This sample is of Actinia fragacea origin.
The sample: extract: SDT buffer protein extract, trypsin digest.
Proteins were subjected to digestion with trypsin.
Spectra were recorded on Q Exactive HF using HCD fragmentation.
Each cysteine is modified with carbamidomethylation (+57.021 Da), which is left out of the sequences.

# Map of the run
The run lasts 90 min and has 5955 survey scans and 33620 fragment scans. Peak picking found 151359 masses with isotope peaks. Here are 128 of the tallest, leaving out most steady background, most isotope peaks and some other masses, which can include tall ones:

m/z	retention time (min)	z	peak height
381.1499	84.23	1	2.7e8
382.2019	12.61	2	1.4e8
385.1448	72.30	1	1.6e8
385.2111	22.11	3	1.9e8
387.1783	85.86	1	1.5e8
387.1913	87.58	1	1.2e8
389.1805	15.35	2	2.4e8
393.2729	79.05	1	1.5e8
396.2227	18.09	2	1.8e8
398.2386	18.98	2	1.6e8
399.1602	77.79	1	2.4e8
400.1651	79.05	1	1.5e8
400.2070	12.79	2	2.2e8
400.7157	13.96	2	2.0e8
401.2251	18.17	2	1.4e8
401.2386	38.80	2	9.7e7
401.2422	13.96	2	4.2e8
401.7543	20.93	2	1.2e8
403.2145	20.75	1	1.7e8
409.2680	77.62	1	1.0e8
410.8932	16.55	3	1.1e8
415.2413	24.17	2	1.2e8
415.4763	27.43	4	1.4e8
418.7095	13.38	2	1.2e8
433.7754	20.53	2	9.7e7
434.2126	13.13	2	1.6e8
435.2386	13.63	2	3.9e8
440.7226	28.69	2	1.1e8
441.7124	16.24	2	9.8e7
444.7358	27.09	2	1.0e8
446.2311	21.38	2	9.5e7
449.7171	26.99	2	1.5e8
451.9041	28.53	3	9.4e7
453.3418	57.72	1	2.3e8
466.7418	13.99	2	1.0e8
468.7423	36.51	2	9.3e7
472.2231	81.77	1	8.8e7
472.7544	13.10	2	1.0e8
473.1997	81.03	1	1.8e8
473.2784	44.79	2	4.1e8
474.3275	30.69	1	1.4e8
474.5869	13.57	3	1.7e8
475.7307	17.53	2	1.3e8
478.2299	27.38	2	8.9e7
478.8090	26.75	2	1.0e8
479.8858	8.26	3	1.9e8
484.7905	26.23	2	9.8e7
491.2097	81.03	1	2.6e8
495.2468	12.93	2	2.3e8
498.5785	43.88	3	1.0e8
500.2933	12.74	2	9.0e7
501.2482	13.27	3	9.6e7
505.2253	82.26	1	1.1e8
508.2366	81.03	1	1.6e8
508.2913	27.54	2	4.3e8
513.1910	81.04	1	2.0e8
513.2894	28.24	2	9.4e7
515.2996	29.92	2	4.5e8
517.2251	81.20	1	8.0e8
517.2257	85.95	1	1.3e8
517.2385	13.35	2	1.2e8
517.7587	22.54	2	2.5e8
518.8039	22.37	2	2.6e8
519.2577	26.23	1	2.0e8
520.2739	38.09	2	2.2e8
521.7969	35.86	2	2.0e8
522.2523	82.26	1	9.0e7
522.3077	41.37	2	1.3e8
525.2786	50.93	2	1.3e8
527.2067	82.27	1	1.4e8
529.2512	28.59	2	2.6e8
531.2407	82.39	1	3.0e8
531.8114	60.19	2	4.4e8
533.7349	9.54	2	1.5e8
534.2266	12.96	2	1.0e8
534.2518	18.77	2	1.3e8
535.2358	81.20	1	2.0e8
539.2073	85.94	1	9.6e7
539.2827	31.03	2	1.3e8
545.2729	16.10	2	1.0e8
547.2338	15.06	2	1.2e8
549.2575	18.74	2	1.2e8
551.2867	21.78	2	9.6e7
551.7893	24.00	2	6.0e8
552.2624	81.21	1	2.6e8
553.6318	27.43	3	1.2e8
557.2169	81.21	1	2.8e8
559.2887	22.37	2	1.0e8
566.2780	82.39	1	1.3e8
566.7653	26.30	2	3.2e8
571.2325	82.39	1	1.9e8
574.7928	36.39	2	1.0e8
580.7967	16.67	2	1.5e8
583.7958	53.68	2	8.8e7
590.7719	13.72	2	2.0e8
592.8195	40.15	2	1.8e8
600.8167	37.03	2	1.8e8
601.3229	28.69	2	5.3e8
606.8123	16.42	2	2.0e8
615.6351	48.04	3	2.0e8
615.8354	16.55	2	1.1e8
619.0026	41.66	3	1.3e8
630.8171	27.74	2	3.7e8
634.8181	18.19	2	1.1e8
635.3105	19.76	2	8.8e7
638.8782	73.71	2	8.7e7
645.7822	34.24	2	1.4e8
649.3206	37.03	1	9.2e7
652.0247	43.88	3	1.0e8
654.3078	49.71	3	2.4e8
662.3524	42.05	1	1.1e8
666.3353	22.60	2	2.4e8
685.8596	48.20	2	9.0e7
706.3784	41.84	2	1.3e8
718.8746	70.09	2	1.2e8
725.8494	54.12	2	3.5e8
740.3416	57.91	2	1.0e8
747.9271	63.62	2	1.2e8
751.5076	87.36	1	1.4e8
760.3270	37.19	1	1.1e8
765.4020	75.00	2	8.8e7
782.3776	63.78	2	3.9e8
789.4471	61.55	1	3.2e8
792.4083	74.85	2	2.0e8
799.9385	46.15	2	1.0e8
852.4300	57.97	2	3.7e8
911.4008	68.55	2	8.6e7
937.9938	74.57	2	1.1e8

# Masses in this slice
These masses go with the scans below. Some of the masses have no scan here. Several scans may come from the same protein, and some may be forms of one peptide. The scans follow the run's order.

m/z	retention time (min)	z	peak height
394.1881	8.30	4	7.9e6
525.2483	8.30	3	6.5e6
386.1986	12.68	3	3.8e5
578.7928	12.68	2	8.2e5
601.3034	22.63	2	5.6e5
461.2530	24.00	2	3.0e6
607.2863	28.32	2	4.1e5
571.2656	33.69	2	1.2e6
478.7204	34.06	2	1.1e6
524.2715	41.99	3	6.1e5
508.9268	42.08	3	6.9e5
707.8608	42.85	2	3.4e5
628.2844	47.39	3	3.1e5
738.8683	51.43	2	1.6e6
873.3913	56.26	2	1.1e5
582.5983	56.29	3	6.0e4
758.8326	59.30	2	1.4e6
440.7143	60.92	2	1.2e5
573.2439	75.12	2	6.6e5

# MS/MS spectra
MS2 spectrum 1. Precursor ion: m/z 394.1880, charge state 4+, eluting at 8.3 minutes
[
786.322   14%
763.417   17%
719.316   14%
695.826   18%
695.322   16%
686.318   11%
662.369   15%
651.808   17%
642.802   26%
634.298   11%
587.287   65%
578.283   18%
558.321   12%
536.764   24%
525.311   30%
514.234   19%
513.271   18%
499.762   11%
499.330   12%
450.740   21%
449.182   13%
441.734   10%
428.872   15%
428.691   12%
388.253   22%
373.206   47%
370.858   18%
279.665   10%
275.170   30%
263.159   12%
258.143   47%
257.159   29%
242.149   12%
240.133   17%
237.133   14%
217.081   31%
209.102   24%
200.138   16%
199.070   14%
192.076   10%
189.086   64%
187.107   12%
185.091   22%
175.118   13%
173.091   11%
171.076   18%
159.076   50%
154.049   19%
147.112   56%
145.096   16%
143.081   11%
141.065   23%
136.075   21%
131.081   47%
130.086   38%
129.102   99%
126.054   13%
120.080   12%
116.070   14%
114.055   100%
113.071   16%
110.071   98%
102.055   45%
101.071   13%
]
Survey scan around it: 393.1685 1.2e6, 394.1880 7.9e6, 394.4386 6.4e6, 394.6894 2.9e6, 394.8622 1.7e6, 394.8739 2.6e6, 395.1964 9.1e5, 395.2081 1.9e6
Ions assigned: y1 +K = 147.112 | y2 +Q = 275.170 | y3 +I = 388.253 | y4 +H = 525.311 | y4++ = 263.159 | y5 +H = 662.369 | y6 +T = 763.417 | y7++ +H = 450.740 | y9++ +GD = 536.764 | y10++ +T = 587.287 | y11++ +E = 651.808 | y12++ +S = 695.322 | b1 +(+42.01)-A = 114.055 | b2 +A = 185.091 | y1-H2O = 129.102 | y1-NH3 = 130.086 | y2-H2O = 257.159 | y2-NH3 = 258.143 | y6-H2O++ = 373.206 | y7-H2O++ = 441.734 | y10-H2O++ = 578.283 | y11-H2O++ = 642.802 | y12-H2O++ = 686.318 | int. AS-CO = 131.081 | int. AS-H2O = 141.065 | int. AS = 159.076 | int. SE-CO = 189.086 | int. SE-H2O = 199.070 | int. SE = 217.081 | int. IQ = 242.149 | Q immonium = 101.071 | E immonium = 102.055 | H immonium = 110.071 | y12++ isotope = 695.826
Putative IDs:
1) (+42.01)-AASETGDHTHHIQK (very strong)

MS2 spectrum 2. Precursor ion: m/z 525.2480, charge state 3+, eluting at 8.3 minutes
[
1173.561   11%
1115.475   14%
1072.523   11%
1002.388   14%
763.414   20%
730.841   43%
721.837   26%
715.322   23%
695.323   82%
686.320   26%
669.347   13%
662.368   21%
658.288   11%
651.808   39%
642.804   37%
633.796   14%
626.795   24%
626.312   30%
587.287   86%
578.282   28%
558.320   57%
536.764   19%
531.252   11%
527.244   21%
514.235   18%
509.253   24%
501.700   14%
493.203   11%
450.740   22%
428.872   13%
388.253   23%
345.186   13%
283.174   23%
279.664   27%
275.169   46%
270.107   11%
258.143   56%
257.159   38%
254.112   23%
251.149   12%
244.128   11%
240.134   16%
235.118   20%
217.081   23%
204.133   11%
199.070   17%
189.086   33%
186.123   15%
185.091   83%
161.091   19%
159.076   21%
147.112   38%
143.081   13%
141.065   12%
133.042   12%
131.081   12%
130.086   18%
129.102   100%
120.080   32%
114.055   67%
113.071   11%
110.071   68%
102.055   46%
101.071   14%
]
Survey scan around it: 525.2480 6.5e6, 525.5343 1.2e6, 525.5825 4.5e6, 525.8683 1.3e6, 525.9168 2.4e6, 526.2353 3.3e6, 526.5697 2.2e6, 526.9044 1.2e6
The same neutral mass as scan 1, at another charge and at about the same time. The peaks in common include that scan's y3, y5, y6, y7++, y9++, y10++, y11++ and y12++.
Ions assigned: y1 +K = 147.112 | y2 +Q = 275.169 | y3 +I = 388.253 | y5 +HH = 662.368 | y6 +T = 763.414 | y7++ +H = 450.740 | y9 +GD = 1072.523 | y9++ = 536.764 | y10 +T = 1173.561 | y10++ = 587.287 | y11++ +E = 651.808 | y12++ +S = 695.323 | y13++ +A = 730.841 | b1 +(+42.01)-A = 114.055 | b2 +A = 185.091 | y1-H2O = 129.102 | y1-NH3 = 130.086 | y2-H2O = 257.159 | y2-NH3 = 258.143 | y10-H2O++ = 578.282 | y11-H2O++ = 642.804 | y12-H2O++ = 686.320 | y13-H2O++ = 721.837 | b3-H2O = 254.112 | a3 = 244.128 | int. AS-CO = 131.081 | int. AS-H2O = 141.065 | int. AS = 159.076 | int. SE-CO = 189.086 | int. SE-H2O = 199.070 | int. SE = 217.081 | int. HI = 251.149 | Q immonium = 101.071 | E immonium = 102.055 | H immonium = 110.071
Putative IDs:
1) (+42.01)-AASETGDHTHHIQK (very strong)

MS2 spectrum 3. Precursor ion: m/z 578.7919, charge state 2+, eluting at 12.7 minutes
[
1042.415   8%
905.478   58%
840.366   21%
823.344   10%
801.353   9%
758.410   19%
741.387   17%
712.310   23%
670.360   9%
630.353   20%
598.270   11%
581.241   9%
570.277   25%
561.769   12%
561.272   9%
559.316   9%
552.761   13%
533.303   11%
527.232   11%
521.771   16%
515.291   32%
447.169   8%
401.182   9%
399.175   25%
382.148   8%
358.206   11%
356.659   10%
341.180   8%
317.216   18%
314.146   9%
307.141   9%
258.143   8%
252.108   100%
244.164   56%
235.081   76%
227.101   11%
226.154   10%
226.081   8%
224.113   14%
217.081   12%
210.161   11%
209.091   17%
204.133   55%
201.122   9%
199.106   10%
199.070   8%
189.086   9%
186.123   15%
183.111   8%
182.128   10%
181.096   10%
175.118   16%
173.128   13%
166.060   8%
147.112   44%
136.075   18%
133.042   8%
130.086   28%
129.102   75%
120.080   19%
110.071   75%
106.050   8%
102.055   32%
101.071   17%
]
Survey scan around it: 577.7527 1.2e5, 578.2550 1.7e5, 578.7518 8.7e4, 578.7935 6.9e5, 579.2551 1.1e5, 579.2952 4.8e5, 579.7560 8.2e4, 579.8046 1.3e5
Ions assigned: y1 +K = 147.112 | y2 +G = 204.133 | y3 +L = 317.216 | y5 +NQ = 559.316 | y6 +A = 630.353 | y7 +Q = 758.410 | y8 +F = 905.478 | y9++ +H = 521.771 | b2 +NH = 252.108 | b3 +F = 399.175 | b4 +Q = 527.232 | b5 +A = 598.270 | b6 +N = 712.310 | b6++ = 356.659 | b7 +Q = 840.366 | y1-H2O = 129.102 | y1-NH3 = 130.086 | y2-H2O = 186.123 | y7-NH3 = 741.387 | b2-NH3 = 235.081 | b3-NH3 = 382.148 | b5-NH3 = 581.241 | b7-NH3 = 823.344 | a2 = 224.113 | precursor-NH3++ = 570.277 | int. QAN = 314.146 | Q immonium = 101.071 | H immonium = 110.071 | F immonium = 120.080
Putative IDs:
1) NHFQANQLGK (very strong)

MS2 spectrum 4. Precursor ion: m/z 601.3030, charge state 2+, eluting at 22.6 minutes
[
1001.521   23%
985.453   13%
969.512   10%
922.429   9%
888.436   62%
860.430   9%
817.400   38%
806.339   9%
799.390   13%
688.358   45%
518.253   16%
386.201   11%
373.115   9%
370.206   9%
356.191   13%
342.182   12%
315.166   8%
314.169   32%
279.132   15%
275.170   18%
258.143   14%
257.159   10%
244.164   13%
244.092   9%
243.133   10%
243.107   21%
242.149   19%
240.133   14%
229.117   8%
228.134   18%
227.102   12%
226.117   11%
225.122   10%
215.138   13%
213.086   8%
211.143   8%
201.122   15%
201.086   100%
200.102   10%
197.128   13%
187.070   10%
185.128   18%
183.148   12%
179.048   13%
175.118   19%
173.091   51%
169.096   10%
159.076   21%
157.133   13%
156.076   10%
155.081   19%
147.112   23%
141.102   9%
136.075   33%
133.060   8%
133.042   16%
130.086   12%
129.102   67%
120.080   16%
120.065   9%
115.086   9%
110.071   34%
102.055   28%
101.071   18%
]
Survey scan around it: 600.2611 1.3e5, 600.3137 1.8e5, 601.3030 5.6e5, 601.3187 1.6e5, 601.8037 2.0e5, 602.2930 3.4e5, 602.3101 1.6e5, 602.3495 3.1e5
Ions assigned: y1 +K = 147.112 | y2 +Q = 275.170 | y4 +NE = 518.253 | y6 +GL = 688.358 | y7 +E = 817.400 | y8 +A = 888.436 | y9 +L = 1001.521 | b2 +AE = 201.086 | b3 +L = 314.169 | y1-H2O = 129.102 | y1-NH3 = 130.086 | y2-H2O = 257.159 | y2-NH3 = 258.143 | y3-H2O = 386.201 | y7-H2O = 799.390 | a2 = 173.091 | Q immonium = 101.071 | E immonium = 102.055
Putative IDs:
1) AELAEGLNEQK (very strong)

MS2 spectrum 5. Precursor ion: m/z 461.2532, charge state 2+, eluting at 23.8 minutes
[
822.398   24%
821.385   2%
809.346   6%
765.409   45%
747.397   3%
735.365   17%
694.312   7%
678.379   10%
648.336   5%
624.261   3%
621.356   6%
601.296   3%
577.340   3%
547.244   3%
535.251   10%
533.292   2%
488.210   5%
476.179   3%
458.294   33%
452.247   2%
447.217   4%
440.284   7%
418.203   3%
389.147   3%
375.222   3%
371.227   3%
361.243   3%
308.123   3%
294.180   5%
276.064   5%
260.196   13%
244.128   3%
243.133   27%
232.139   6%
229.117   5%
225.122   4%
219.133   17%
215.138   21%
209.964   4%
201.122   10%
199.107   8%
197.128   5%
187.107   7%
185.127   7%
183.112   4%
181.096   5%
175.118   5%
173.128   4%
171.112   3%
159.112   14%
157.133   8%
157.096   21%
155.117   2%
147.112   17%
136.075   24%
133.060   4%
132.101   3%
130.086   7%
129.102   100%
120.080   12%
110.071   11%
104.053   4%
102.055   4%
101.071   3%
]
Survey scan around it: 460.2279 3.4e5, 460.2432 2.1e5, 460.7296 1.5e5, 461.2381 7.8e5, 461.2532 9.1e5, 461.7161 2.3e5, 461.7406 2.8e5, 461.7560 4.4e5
Ions assigned: y1 +K = 147.112 | y2 +L = 260.196 | y3 +T = 361.243 | y4 +P = 458.294 | y5 +Y = 621.356 | y6 +G = 678.379 | y7 +S = 765.409 | b2 +GV = 157.096 | b3 +S = 244.128 | y1-NH3 = 130.086 | y4-H2O = 440.284 | y7-H2O = 747.397 | a2 = 129.102 | precursor-H2O++ = 452.247 | int. VS-CO = 159.112 | int. PT-CO = 171.112 | int. PT-H2O = 181.096 | int. VS = 187.107 | int. TL-H2O = 197.128 | int. PT = 199.107 | int. TL = 215.138 | int. SGY = 308.123 | Y immonium = 136.075
Putative IDs:
1) GVSGYPTLK (weak)
2) GVSGYPTIK (weak)

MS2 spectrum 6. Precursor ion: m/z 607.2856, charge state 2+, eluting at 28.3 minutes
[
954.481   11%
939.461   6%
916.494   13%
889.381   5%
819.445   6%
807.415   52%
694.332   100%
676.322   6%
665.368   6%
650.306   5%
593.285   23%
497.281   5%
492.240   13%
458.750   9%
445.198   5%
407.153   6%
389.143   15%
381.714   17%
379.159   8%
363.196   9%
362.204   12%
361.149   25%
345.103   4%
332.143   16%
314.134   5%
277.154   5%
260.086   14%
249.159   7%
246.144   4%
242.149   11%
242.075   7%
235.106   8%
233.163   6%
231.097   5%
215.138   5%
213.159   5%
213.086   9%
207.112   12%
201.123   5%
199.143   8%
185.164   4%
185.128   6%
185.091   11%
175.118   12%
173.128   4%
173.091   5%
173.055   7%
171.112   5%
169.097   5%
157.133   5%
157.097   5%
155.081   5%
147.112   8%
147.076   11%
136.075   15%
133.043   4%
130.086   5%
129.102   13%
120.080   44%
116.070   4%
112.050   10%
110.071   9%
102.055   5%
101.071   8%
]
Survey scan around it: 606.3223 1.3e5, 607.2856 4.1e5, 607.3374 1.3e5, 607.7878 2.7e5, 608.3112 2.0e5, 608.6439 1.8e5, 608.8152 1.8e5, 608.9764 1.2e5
Ions assigned: y1 +R = 175.118 | y3 +TS = 363.196 | y4 +E = 492.240 | y5 +T = 593.285 | y6 +T = 694.332 | y7 +I = 807.415 | y8 +F = 954.481 | b2 +GD = 173.055 | b3 +S = 260.086 | b4 +F = 407.153 | y6-H2O = 676.322 | b3-H2O = 242.075 | b4-H2O = 389.143 | a4 = 379.159 | int. SF-CO = 207.112 | int. TE-H2O = 213.086 | int. IT = 215.138 | int. TE = 231.097 | int. SF = 235.106 | int. TTE-H2O = 314.134 | int. TTE = 332.143 | int. FIT = 362.204 | E immonium = 102.055 | F immonium = 120.080
Putative IDs:
1) GDSFITTETSR (very strong)

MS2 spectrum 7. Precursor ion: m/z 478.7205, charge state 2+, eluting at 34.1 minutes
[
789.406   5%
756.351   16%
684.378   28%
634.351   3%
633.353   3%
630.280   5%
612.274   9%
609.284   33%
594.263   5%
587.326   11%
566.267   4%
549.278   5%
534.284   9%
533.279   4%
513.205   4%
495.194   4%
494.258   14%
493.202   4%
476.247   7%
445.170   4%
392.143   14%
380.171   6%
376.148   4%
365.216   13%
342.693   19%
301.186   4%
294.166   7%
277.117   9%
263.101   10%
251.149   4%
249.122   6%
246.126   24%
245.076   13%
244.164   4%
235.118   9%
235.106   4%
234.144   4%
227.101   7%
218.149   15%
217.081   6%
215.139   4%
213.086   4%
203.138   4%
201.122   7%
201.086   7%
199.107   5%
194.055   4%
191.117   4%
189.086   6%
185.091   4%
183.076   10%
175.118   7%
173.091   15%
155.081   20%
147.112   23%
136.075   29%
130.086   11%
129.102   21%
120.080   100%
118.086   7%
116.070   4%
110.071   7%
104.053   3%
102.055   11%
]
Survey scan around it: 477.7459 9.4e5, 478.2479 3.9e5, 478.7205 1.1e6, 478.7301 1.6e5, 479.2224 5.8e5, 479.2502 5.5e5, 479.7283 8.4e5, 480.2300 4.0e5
Ions assigned: y1 +K = 147.112 | y2 +A = 218.149 | y3 +F = 365.216 | y4 +E = 494.258 | y5 +D = 609.284 | y6 +F = 756.351 | b2 +EA = 201.086 | y1-H2O = 129.102 | y1-NH3 = 130.086 | y2-NH3 = 201.122 | y4-H2O = 476.247 | b2-H2O = 183.076 | b4-H2O = 445.170 | a1 = 102.055 | a2 = 173.091 | int. DE-CO = 217.081 | int. FD-CO = 235.106 | int. DE = 245.076 | int. EF-CO = 249.122 | int. FD = 263.101 | int. EF = 277.117 | int. FDE = 392.143 | F immonium = 120.080
Putative IDs:
1) EAFDEFAK (very strong)

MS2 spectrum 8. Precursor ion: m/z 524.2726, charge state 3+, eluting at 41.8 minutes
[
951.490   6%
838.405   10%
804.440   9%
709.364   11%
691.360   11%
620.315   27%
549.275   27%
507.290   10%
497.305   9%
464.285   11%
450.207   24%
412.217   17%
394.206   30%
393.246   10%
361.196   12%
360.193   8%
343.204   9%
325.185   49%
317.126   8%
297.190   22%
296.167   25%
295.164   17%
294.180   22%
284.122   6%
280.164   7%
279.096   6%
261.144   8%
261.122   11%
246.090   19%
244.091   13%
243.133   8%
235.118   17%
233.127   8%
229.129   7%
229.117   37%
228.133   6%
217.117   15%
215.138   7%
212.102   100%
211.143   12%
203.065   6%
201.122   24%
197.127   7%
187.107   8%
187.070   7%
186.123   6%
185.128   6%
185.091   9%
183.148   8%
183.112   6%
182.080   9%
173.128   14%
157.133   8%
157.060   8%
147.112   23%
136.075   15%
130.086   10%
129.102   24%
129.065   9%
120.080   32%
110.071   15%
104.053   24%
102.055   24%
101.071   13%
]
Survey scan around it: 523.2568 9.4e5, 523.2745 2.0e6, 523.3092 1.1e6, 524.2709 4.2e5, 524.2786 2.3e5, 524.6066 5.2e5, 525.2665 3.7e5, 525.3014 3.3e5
Ions assigned: y1 +K = 147.112 | y2 +F = 294.180 | y3 +V = 393.246 | y3++ = 197.127 | y4 +A = 464.285 | y6 +NM = 709.364 | y7 +E = 838.405 | y8 +L = 951.490 | b2 +PH = 235.118 | b4 +SQ = 450.207 | b5 +V = 549.275 | b6 +A = 620.315 | y1-H2O = 129.102 | y1-NH3 = 130.086 | int. NMA = 317.126 | Q immonium = 101.071 | E immonium = 102.055 | M immonium = 104.053 | H immonium = 110.071 | F immonium = 120.080
Putative IDs:
1) PHSQVALENMAVFK (very strong)

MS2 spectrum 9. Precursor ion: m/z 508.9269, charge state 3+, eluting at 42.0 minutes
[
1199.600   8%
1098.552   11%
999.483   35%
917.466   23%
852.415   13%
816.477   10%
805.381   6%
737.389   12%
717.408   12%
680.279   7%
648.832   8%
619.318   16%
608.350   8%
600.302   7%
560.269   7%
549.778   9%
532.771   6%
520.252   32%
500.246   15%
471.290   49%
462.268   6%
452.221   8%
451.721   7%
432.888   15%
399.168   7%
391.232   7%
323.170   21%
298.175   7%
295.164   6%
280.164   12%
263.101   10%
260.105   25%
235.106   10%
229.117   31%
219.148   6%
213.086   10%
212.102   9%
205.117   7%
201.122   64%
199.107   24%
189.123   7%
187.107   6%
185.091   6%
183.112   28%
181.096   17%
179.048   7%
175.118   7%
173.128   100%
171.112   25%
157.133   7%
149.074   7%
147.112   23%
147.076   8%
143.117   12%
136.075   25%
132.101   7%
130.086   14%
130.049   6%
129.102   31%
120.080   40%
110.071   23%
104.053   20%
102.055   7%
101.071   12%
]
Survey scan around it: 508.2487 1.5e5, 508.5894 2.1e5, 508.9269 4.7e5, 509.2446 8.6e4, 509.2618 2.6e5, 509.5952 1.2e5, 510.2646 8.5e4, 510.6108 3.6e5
Ions assigned: nothing assigned
Putative IDs: unidentified

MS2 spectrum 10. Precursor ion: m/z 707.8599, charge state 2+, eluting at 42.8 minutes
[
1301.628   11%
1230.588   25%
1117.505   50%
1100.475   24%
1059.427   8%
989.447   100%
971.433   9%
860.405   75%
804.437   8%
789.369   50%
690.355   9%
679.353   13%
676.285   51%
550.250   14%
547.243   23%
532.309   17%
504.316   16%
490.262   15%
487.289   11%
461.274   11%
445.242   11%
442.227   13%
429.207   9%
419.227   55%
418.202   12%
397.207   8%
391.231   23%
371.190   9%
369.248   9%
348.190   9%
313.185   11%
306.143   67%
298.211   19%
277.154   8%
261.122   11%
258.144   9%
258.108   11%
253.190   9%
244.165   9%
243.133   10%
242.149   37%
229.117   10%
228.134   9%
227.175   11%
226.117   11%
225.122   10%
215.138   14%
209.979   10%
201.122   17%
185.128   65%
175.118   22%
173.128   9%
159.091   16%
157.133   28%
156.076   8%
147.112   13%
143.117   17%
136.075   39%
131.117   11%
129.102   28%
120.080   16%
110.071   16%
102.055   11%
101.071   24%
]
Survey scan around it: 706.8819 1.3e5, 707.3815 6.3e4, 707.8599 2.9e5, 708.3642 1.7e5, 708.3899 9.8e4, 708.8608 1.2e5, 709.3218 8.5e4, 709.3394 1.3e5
Ions assigned: y1 +R = 175.118 | y3 +NE = 418.202 | y4 +E = 547.243 | y5 +E = 676.285 | y6 +L = 789.369 | y7 +A = 860.405 | y8 +E = 989.447 | y9 +Q = 1117.505 | y10 +L = 1230.588 | y11 +A = 1301.628 | b2 +IA = 185.128 | b3 +L = 298.211 | y8-H2O = 971.433 | y9-NH3 = 1100.475 | y9-H2O++ = 550.250 | a2 = 157.133 | int. LE-CO = 215.138 | int. LE-H2O = 225.122 | int. LQ = 242.149 | int. LE = 243.133 | int. QE = 258.108 | int. ALQ = 313.185 | int. LQE = 371.190 | int. ALQE = 442.227 | Q immonium = 101.071 | E immonium = 102.055
Putative IDs:
1) IALQEALEENER (very strong)

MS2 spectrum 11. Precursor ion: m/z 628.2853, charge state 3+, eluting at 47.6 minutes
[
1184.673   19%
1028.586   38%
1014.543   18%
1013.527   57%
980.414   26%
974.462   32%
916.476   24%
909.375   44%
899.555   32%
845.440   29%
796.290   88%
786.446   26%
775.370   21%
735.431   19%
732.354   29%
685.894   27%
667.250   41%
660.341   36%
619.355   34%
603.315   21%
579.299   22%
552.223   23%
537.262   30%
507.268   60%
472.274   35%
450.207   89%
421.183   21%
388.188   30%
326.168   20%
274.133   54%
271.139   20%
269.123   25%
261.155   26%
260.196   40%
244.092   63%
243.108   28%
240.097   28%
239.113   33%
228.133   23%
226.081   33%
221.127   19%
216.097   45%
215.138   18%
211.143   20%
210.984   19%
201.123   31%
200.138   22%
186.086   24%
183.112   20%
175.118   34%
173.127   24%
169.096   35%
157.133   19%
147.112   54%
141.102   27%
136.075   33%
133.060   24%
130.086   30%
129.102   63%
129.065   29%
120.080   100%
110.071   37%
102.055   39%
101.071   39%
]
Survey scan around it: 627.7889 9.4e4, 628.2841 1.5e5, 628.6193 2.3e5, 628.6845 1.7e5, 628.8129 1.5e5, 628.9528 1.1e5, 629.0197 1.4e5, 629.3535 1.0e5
Ions assigned: y1 +K = 147.112 | y2 +N = 261.155 | y3 +C = 421.183 | y4 +M = 552.223 | y5 +D = 667.250 | y6 +E = 796.290 | y7 +I = 909.375 | y8 +A = 980.414 | b2 +HT = 239.113 | b5 +PGG = 450.207 | b6++ +P = 274.133 | b7 +L = 660.341 | b8 +D = 775.370 | b8++ = 388.188 | b10 +QA = 974.462 | y1-H2O = 129.102 | y1-NH3 = 130.086 | int. PLD = 326.168 | int. PGGPLD = 537.262 | Q immonium = 101.071 | E immonium = 102.055 | H immonium = 110.071
Putative IDs:
1) HTPGGPLDQAIEDMCNK (very strong)

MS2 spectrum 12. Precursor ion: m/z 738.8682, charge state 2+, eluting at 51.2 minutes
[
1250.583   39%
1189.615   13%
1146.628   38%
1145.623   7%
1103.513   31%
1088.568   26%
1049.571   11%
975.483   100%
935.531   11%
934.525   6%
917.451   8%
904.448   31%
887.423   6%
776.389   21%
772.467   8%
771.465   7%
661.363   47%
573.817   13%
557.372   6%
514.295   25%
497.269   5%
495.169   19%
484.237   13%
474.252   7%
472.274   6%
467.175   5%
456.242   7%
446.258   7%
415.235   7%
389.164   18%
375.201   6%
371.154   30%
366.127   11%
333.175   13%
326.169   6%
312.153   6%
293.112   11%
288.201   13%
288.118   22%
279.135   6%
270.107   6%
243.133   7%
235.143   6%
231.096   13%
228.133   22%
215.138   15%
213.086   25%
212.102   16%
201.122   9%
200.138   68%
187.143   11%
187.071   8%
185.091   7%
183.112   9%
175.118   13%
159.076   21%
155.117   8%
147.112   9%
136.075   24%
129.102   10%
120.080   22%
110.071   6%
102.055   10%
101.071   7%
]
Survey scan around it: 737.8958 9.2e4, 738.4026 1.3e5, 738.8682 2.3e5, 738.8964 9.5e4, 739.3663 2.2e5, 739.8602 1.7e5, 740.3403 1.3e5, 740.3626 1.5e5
Ions assigned: y1 +R = 175.118 | y2 +I = 288.201 | y4 +PE = 514.295 | y5 +F = 661.363 | y6 +D = 776.389 | y7 +Q = 904.448 | y8 +A = 975.483 | y9 +I = 1088.568 | y10 +T = 1189.615 | b2 +TG = 159.076 | b3 +E = 288.118 | b4 +T = 389.164 | y4-NH3 = 497.269 | y7-NH3 = 887.423 | b3-H2O = 270.107 | b4-H2O = 371.154 | b5-H2O = 484.237 | int. GE = 187.071 | int. TI-CO = 187.143 | int. ET-H2O = 213.086 | int. TI = 215.138 | int. ET = 231.096 | int. EI = 243.133 | Q immonium = 101.071 | E immonium = 102.055 | F immonium = 120.080
Putative IDs:
1) TGETIAQDFPEIR (very strong)

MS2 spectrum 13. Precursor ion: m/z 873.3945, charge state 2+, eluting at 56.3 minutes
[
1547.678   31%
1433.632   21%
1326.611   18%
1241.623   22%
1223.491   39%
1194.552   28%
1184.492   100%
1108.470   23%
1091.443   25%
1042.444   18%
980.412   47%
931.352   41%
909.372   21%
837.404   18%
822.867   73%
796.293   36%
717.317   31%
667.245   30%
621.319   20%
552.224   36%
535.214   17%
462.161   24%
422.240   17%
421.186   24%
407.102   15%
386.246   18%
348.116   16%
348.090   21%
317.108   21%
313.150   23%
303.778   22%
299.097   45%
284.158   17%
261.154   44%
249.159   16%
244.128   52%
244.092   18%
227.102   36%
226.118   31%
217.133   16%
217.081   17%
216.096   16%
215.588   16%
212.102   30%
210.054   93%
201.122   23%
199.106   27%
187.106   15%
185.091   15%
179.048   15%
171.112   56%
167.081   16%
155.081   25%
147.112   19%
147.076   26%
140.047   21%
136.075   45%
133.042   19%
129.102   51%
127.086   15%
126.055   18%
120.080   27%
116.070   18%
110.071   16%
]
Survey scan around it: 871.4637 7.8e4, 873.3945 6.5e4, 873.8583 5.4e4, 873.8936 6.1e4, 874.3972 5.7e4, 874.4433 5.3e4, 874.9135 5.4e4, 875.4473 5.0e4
Relative to scan 11, this peptide measures about 137.06 Da lighter. The peaks in common include scan 11's y1, y2, y3, y4, y5, y6, y7 and y8. Shifted by that mass: that scan's b5 to 313.150 (b4 here), b10 to 837.404 (b9 here).
Ions assigned: y1 +K = 147.112 | y2 +N = 261.154 | y3 +C = 421.186 | y4 +M = 552.224 | y5 +D = 667.245 | y6 +E = 796.293 | y7 +I = 909.372 | y8 +A = 980.412 | y9 +Q = 1108.470 | y10 +D = 1223.491 | y12 +PL = 1433.632 | y12++ = 717.317 | y14 +GG = 1547.678 | y15++ +P = 822.867 | b2 +TP = 199.106 | b4 +GG = 313.150 | b9 = 837.404 | b12 +IED = 1194.552 | y1-H2O = 129.102 | y2-NH3 = 244.128 | y9-NH3 = 1091.443 | a2 = 171.112 | int. PGG = 212.102 | int. DMC = 407.102 | int. PGGPL = 422.240 | C(cam) immonium = 133.042
Putative IDs:
1) TPGGPLDQAIEDMCNK (very strong)

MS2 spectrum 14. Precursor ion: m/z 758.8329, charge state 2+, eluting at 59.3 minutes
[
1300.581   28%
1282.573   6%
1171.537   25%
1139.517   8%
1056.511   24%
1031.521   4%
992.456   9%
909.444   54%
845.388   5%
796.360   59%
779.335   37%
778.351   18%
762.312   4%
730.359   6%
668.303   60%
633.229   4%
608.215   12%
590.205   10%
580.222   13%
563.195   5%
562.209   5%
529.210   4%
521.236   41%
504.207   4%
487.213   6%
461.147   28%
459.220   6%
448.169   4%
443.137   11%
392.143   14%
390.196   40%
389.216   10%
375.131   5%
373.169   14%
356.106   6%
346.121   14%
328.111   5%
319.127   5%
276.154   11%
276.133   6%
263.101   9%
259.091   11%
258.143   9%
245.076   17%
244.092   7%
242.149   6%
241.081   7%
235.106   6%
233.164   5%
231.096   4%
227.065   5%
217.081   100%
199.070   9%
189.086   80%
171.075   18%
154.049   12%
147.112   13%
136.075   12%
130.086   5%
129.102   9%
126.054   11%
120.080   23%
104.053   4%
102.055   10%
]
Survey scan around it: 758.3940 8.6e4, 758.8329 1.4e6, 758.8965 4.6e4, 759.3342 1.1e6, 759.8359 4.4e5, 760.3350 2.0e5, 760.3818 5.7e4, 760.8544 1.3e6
Ions assigned: y1 +K = 147.112 | y2 +E = 276.154 | y3 +N = 390.196 | y4 +M = 521.236 | y5 +F = 668.303 | y6 +Q = 796.360 | y7 +I = 909.444 | y8 +F = 1056.511 | y9 +D = 1171.537 | y10 +E = 1300.581 | b2 +SE = 217.081 | b3 +E = 346.121 | b4 +D = 461.147 | b5 +F = 608.215 | y1-H2O = 129.102 | y1-NH3 = 130.086 | y2-H2O = 258.143 | y3-NH3 = 373.169 | y4-NH3 = 504.207 | y6-H2O = 778.351 | y6-NH3 = 779.335 | y10-H2O = 1282.573 | b2-H2O = 199.070 | b3-H2O = 328.111 | b4-H2O = 443.137 | b5-H2O = 590.205 | a2 = 189.086 | a5 = 580.222 | int. ED-H2O = 227.065 | int. EE-CO = 231.096 | int. DF-CO = 235.106 | int. EE-H2O = 241.081 | int. IQ = 242.149 | int. NE = 244.092 | int. ED = 245.076 | int. EE = 259.091 | int. DF = 263.101 | int. QF = 276.133 | int. MNE = 375.131 | int. FIQ = 389.216 | int. EDF = 392.143 | E immonium = 102.055 | M immonium = 104.053 | F immonium = 120.080
Putative IDs:
1) SEEDFIQFMNEK (very strong)

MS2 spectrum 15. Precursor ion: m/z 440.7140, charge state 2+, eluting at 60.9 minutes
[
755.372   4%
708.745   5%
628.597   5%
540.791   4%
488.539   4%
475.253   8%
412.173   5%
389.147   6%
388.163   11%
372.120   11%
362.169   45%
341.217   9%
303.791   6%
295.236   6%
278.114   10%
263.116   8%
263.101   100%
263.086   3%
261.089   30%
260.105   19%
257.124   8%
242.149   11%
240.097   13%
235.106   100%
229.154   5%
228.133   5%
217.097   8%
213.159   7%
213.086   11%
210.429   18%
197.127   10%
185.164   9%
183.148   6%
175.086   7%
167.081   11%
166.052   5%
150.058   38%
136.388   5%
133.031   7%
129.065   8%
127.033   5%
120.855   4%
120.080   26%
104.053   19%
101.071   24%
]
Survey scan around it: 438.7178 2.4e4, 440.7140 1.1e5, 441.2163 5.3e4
Ions assigned: y1 +M = 150.058 | y2 +Q = 278.114 | b2 +DF = 263.101 | b3 +V = 362.169 | b4 +I = 475.253 | y2-H2O = 260.105 | y2-NH3 = 261.089 | y3-H2O = 388.163 | y3-NH3 = 389.147 | a2 = 235.106 | int. VI-CO = 185.164 | int. VI = 213.159 | int. IQ = 242.149 | int. QQ = 257.124 | int. VIQ = 341.217 | Q immonium = 101.071 | M immonium = 104.053 | F immonium = 120.080
Putative IDs:
1) DFVIQQM (very strong)

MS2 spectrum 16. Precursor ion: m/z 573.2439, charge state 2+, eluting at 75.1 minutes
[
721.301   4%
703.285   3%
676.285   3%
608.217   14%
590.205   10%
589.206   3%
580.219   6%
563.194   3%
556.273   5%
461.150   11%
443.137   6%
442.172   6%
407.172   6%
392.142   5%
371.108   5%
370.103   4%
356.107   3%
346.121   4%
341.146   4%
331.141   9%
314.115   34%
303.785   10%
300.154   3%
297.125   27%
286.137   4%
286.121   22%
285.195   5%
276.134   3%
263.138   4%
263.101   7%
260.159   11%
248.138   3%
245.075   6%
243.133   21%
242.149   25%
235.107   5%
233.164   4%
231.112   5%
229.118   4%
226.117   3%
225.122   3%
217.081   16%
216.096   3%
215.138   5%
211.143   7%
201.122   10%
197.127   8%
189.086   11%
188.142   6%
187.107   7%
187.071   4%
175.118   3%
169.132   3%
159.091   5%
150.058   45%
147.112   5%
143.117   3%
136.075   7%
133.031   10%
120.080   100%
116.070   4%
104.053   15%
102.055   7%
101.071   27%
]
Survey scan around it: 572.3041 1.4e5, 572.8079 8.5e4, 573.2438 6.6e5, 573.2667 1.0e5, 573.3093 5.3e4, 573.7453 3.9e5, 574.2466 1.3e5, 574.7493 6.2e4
Relative to scan 14, this peptide measures about 371.18 Da lighter. The peaks in common include scan 14's b2, b3, b4 and b5. Shifted by that mass: scan 14's y4 to 150.058 (y1 here), y5 to 297.125 (y2 here).
Ions assigned: y1 +M = 150.058 | y2 +F = 297.125 | b2 +SE = 217.081 | b3 +E = 346.121 | b4 +D = 461.150 | b5 +F = 608.217 | b6 +I = 721.301 | y3-H2O = 407.172 | b4-H2O = 443.137 | b5-H2O = 590.205 | b6-H2O = 703.285 | a2 = 189.086 | a5 = 580.219 | int. DF-CO = 235.107 | int. IQ = 242.149 | int. ED = 245.075 | int. QF-CO = 248.138 | int. DF = 263.101 | int. QF = 276.134 | int. EDF = 392.142 | Q immonium = 101.071 | E immonium = 102.055 | M immonium = 104.053 | F immonium = 120.080
Putative IDs:
1) SEEDFIQFM (very strong)

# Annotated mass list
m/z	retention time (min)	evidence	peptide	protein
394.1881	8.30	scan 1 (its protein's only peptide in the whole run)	(+42.01)-AASETGDHTHHIQK	Adenosylhomocysteinase (A0A6P8H9S9) (rests on one peptide)
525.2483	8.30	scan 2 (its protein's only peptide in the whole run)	(+42.01)-AASETGDHTHHIQK	Adenosylhomocysteinase (A0A6P8H9S9) (rests on one peptide)
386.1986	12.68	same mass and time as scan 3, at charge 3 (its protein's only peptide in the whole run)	NHFQANQLGK	Protein transport protein Sec24A-like (A0A6P8J2N8) (rests on one peptide)
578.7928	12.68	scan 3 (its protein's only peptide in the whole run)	NHFQANQLGK	Protein transport protein Sec24A-like (A0A6P8J2N8) (rests on one peptide)
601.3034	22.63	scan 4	AELAEGLNEQK	Catenin alpha-2-like (A0A6P8IB19)
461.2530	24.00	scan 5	GVSGYPTLK (I or L uncertain)	protein disulfide-isomerase (A0A6P8IV09)
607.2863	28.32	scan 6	GDSFITTETSR	protein disulfide-isomerase (A0A6P8IV09)
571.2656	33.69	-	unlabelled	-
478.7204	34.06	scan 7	EAFDEFAK	protein disulfide-isomerase (A0A6P8IV09)
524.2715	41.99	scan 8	PHSQVALENMAVFK	Catenin alpha-2-like (A0A6P8IB19)
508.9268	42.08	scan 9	unlabelled	-
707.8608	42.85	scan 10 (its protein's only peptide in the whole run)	IALQEALEENER	Geminin-like (A0A6P8HDK1) (rests on one peptide)
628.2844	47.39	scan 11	HTPGGPLDQAIEDMCNK	Catenin alpha-2-like (A0A6P8IB19)
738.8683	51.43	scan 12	TGETIAQDFPEIR	Catenin alpha-2-like (A0A6P8IB19)
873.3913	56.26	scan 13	TPGGPLDQAIEDMCNK	Catenin alpha-2-like (A0A6P8IB19)
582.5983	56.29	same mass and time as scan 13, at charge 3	TPGGPLDQAIEDMCNK	Catenin alpha-2-like (A0A6P8IB19)
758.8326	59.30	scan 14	SEEDFIQFMNEK	protein disulfide-isomerase (A0A6P8IV09)
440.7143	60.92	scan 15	DFVIQQM	Catenin alpha-2-like (A0A6P8IB19)
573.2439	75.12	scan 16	SEEDFIQFM	protein disulfide-isomerase (A0A6P8IV09)

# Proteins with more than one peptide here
- Scans 4, 8, 11, 12, 13 and 15: 6 peptides of Catenin alpha-2-like (LOC116299831, A0A6P8IB19, Actinia tenebrosa). These scans cover residues 81-93, 248-254, 365-381, 482-495 and 1049-1059 of its 1272 residues.
- Scans 5, 6, 7, 14 and 16: 5 peptides of protein disulfide-isomerase (LOC116305384, A0A6P8IV09, Actinia tenebrosa). These scans cover residues 93-101, 237-248, 267-274 and 317-327 of its 364 residues.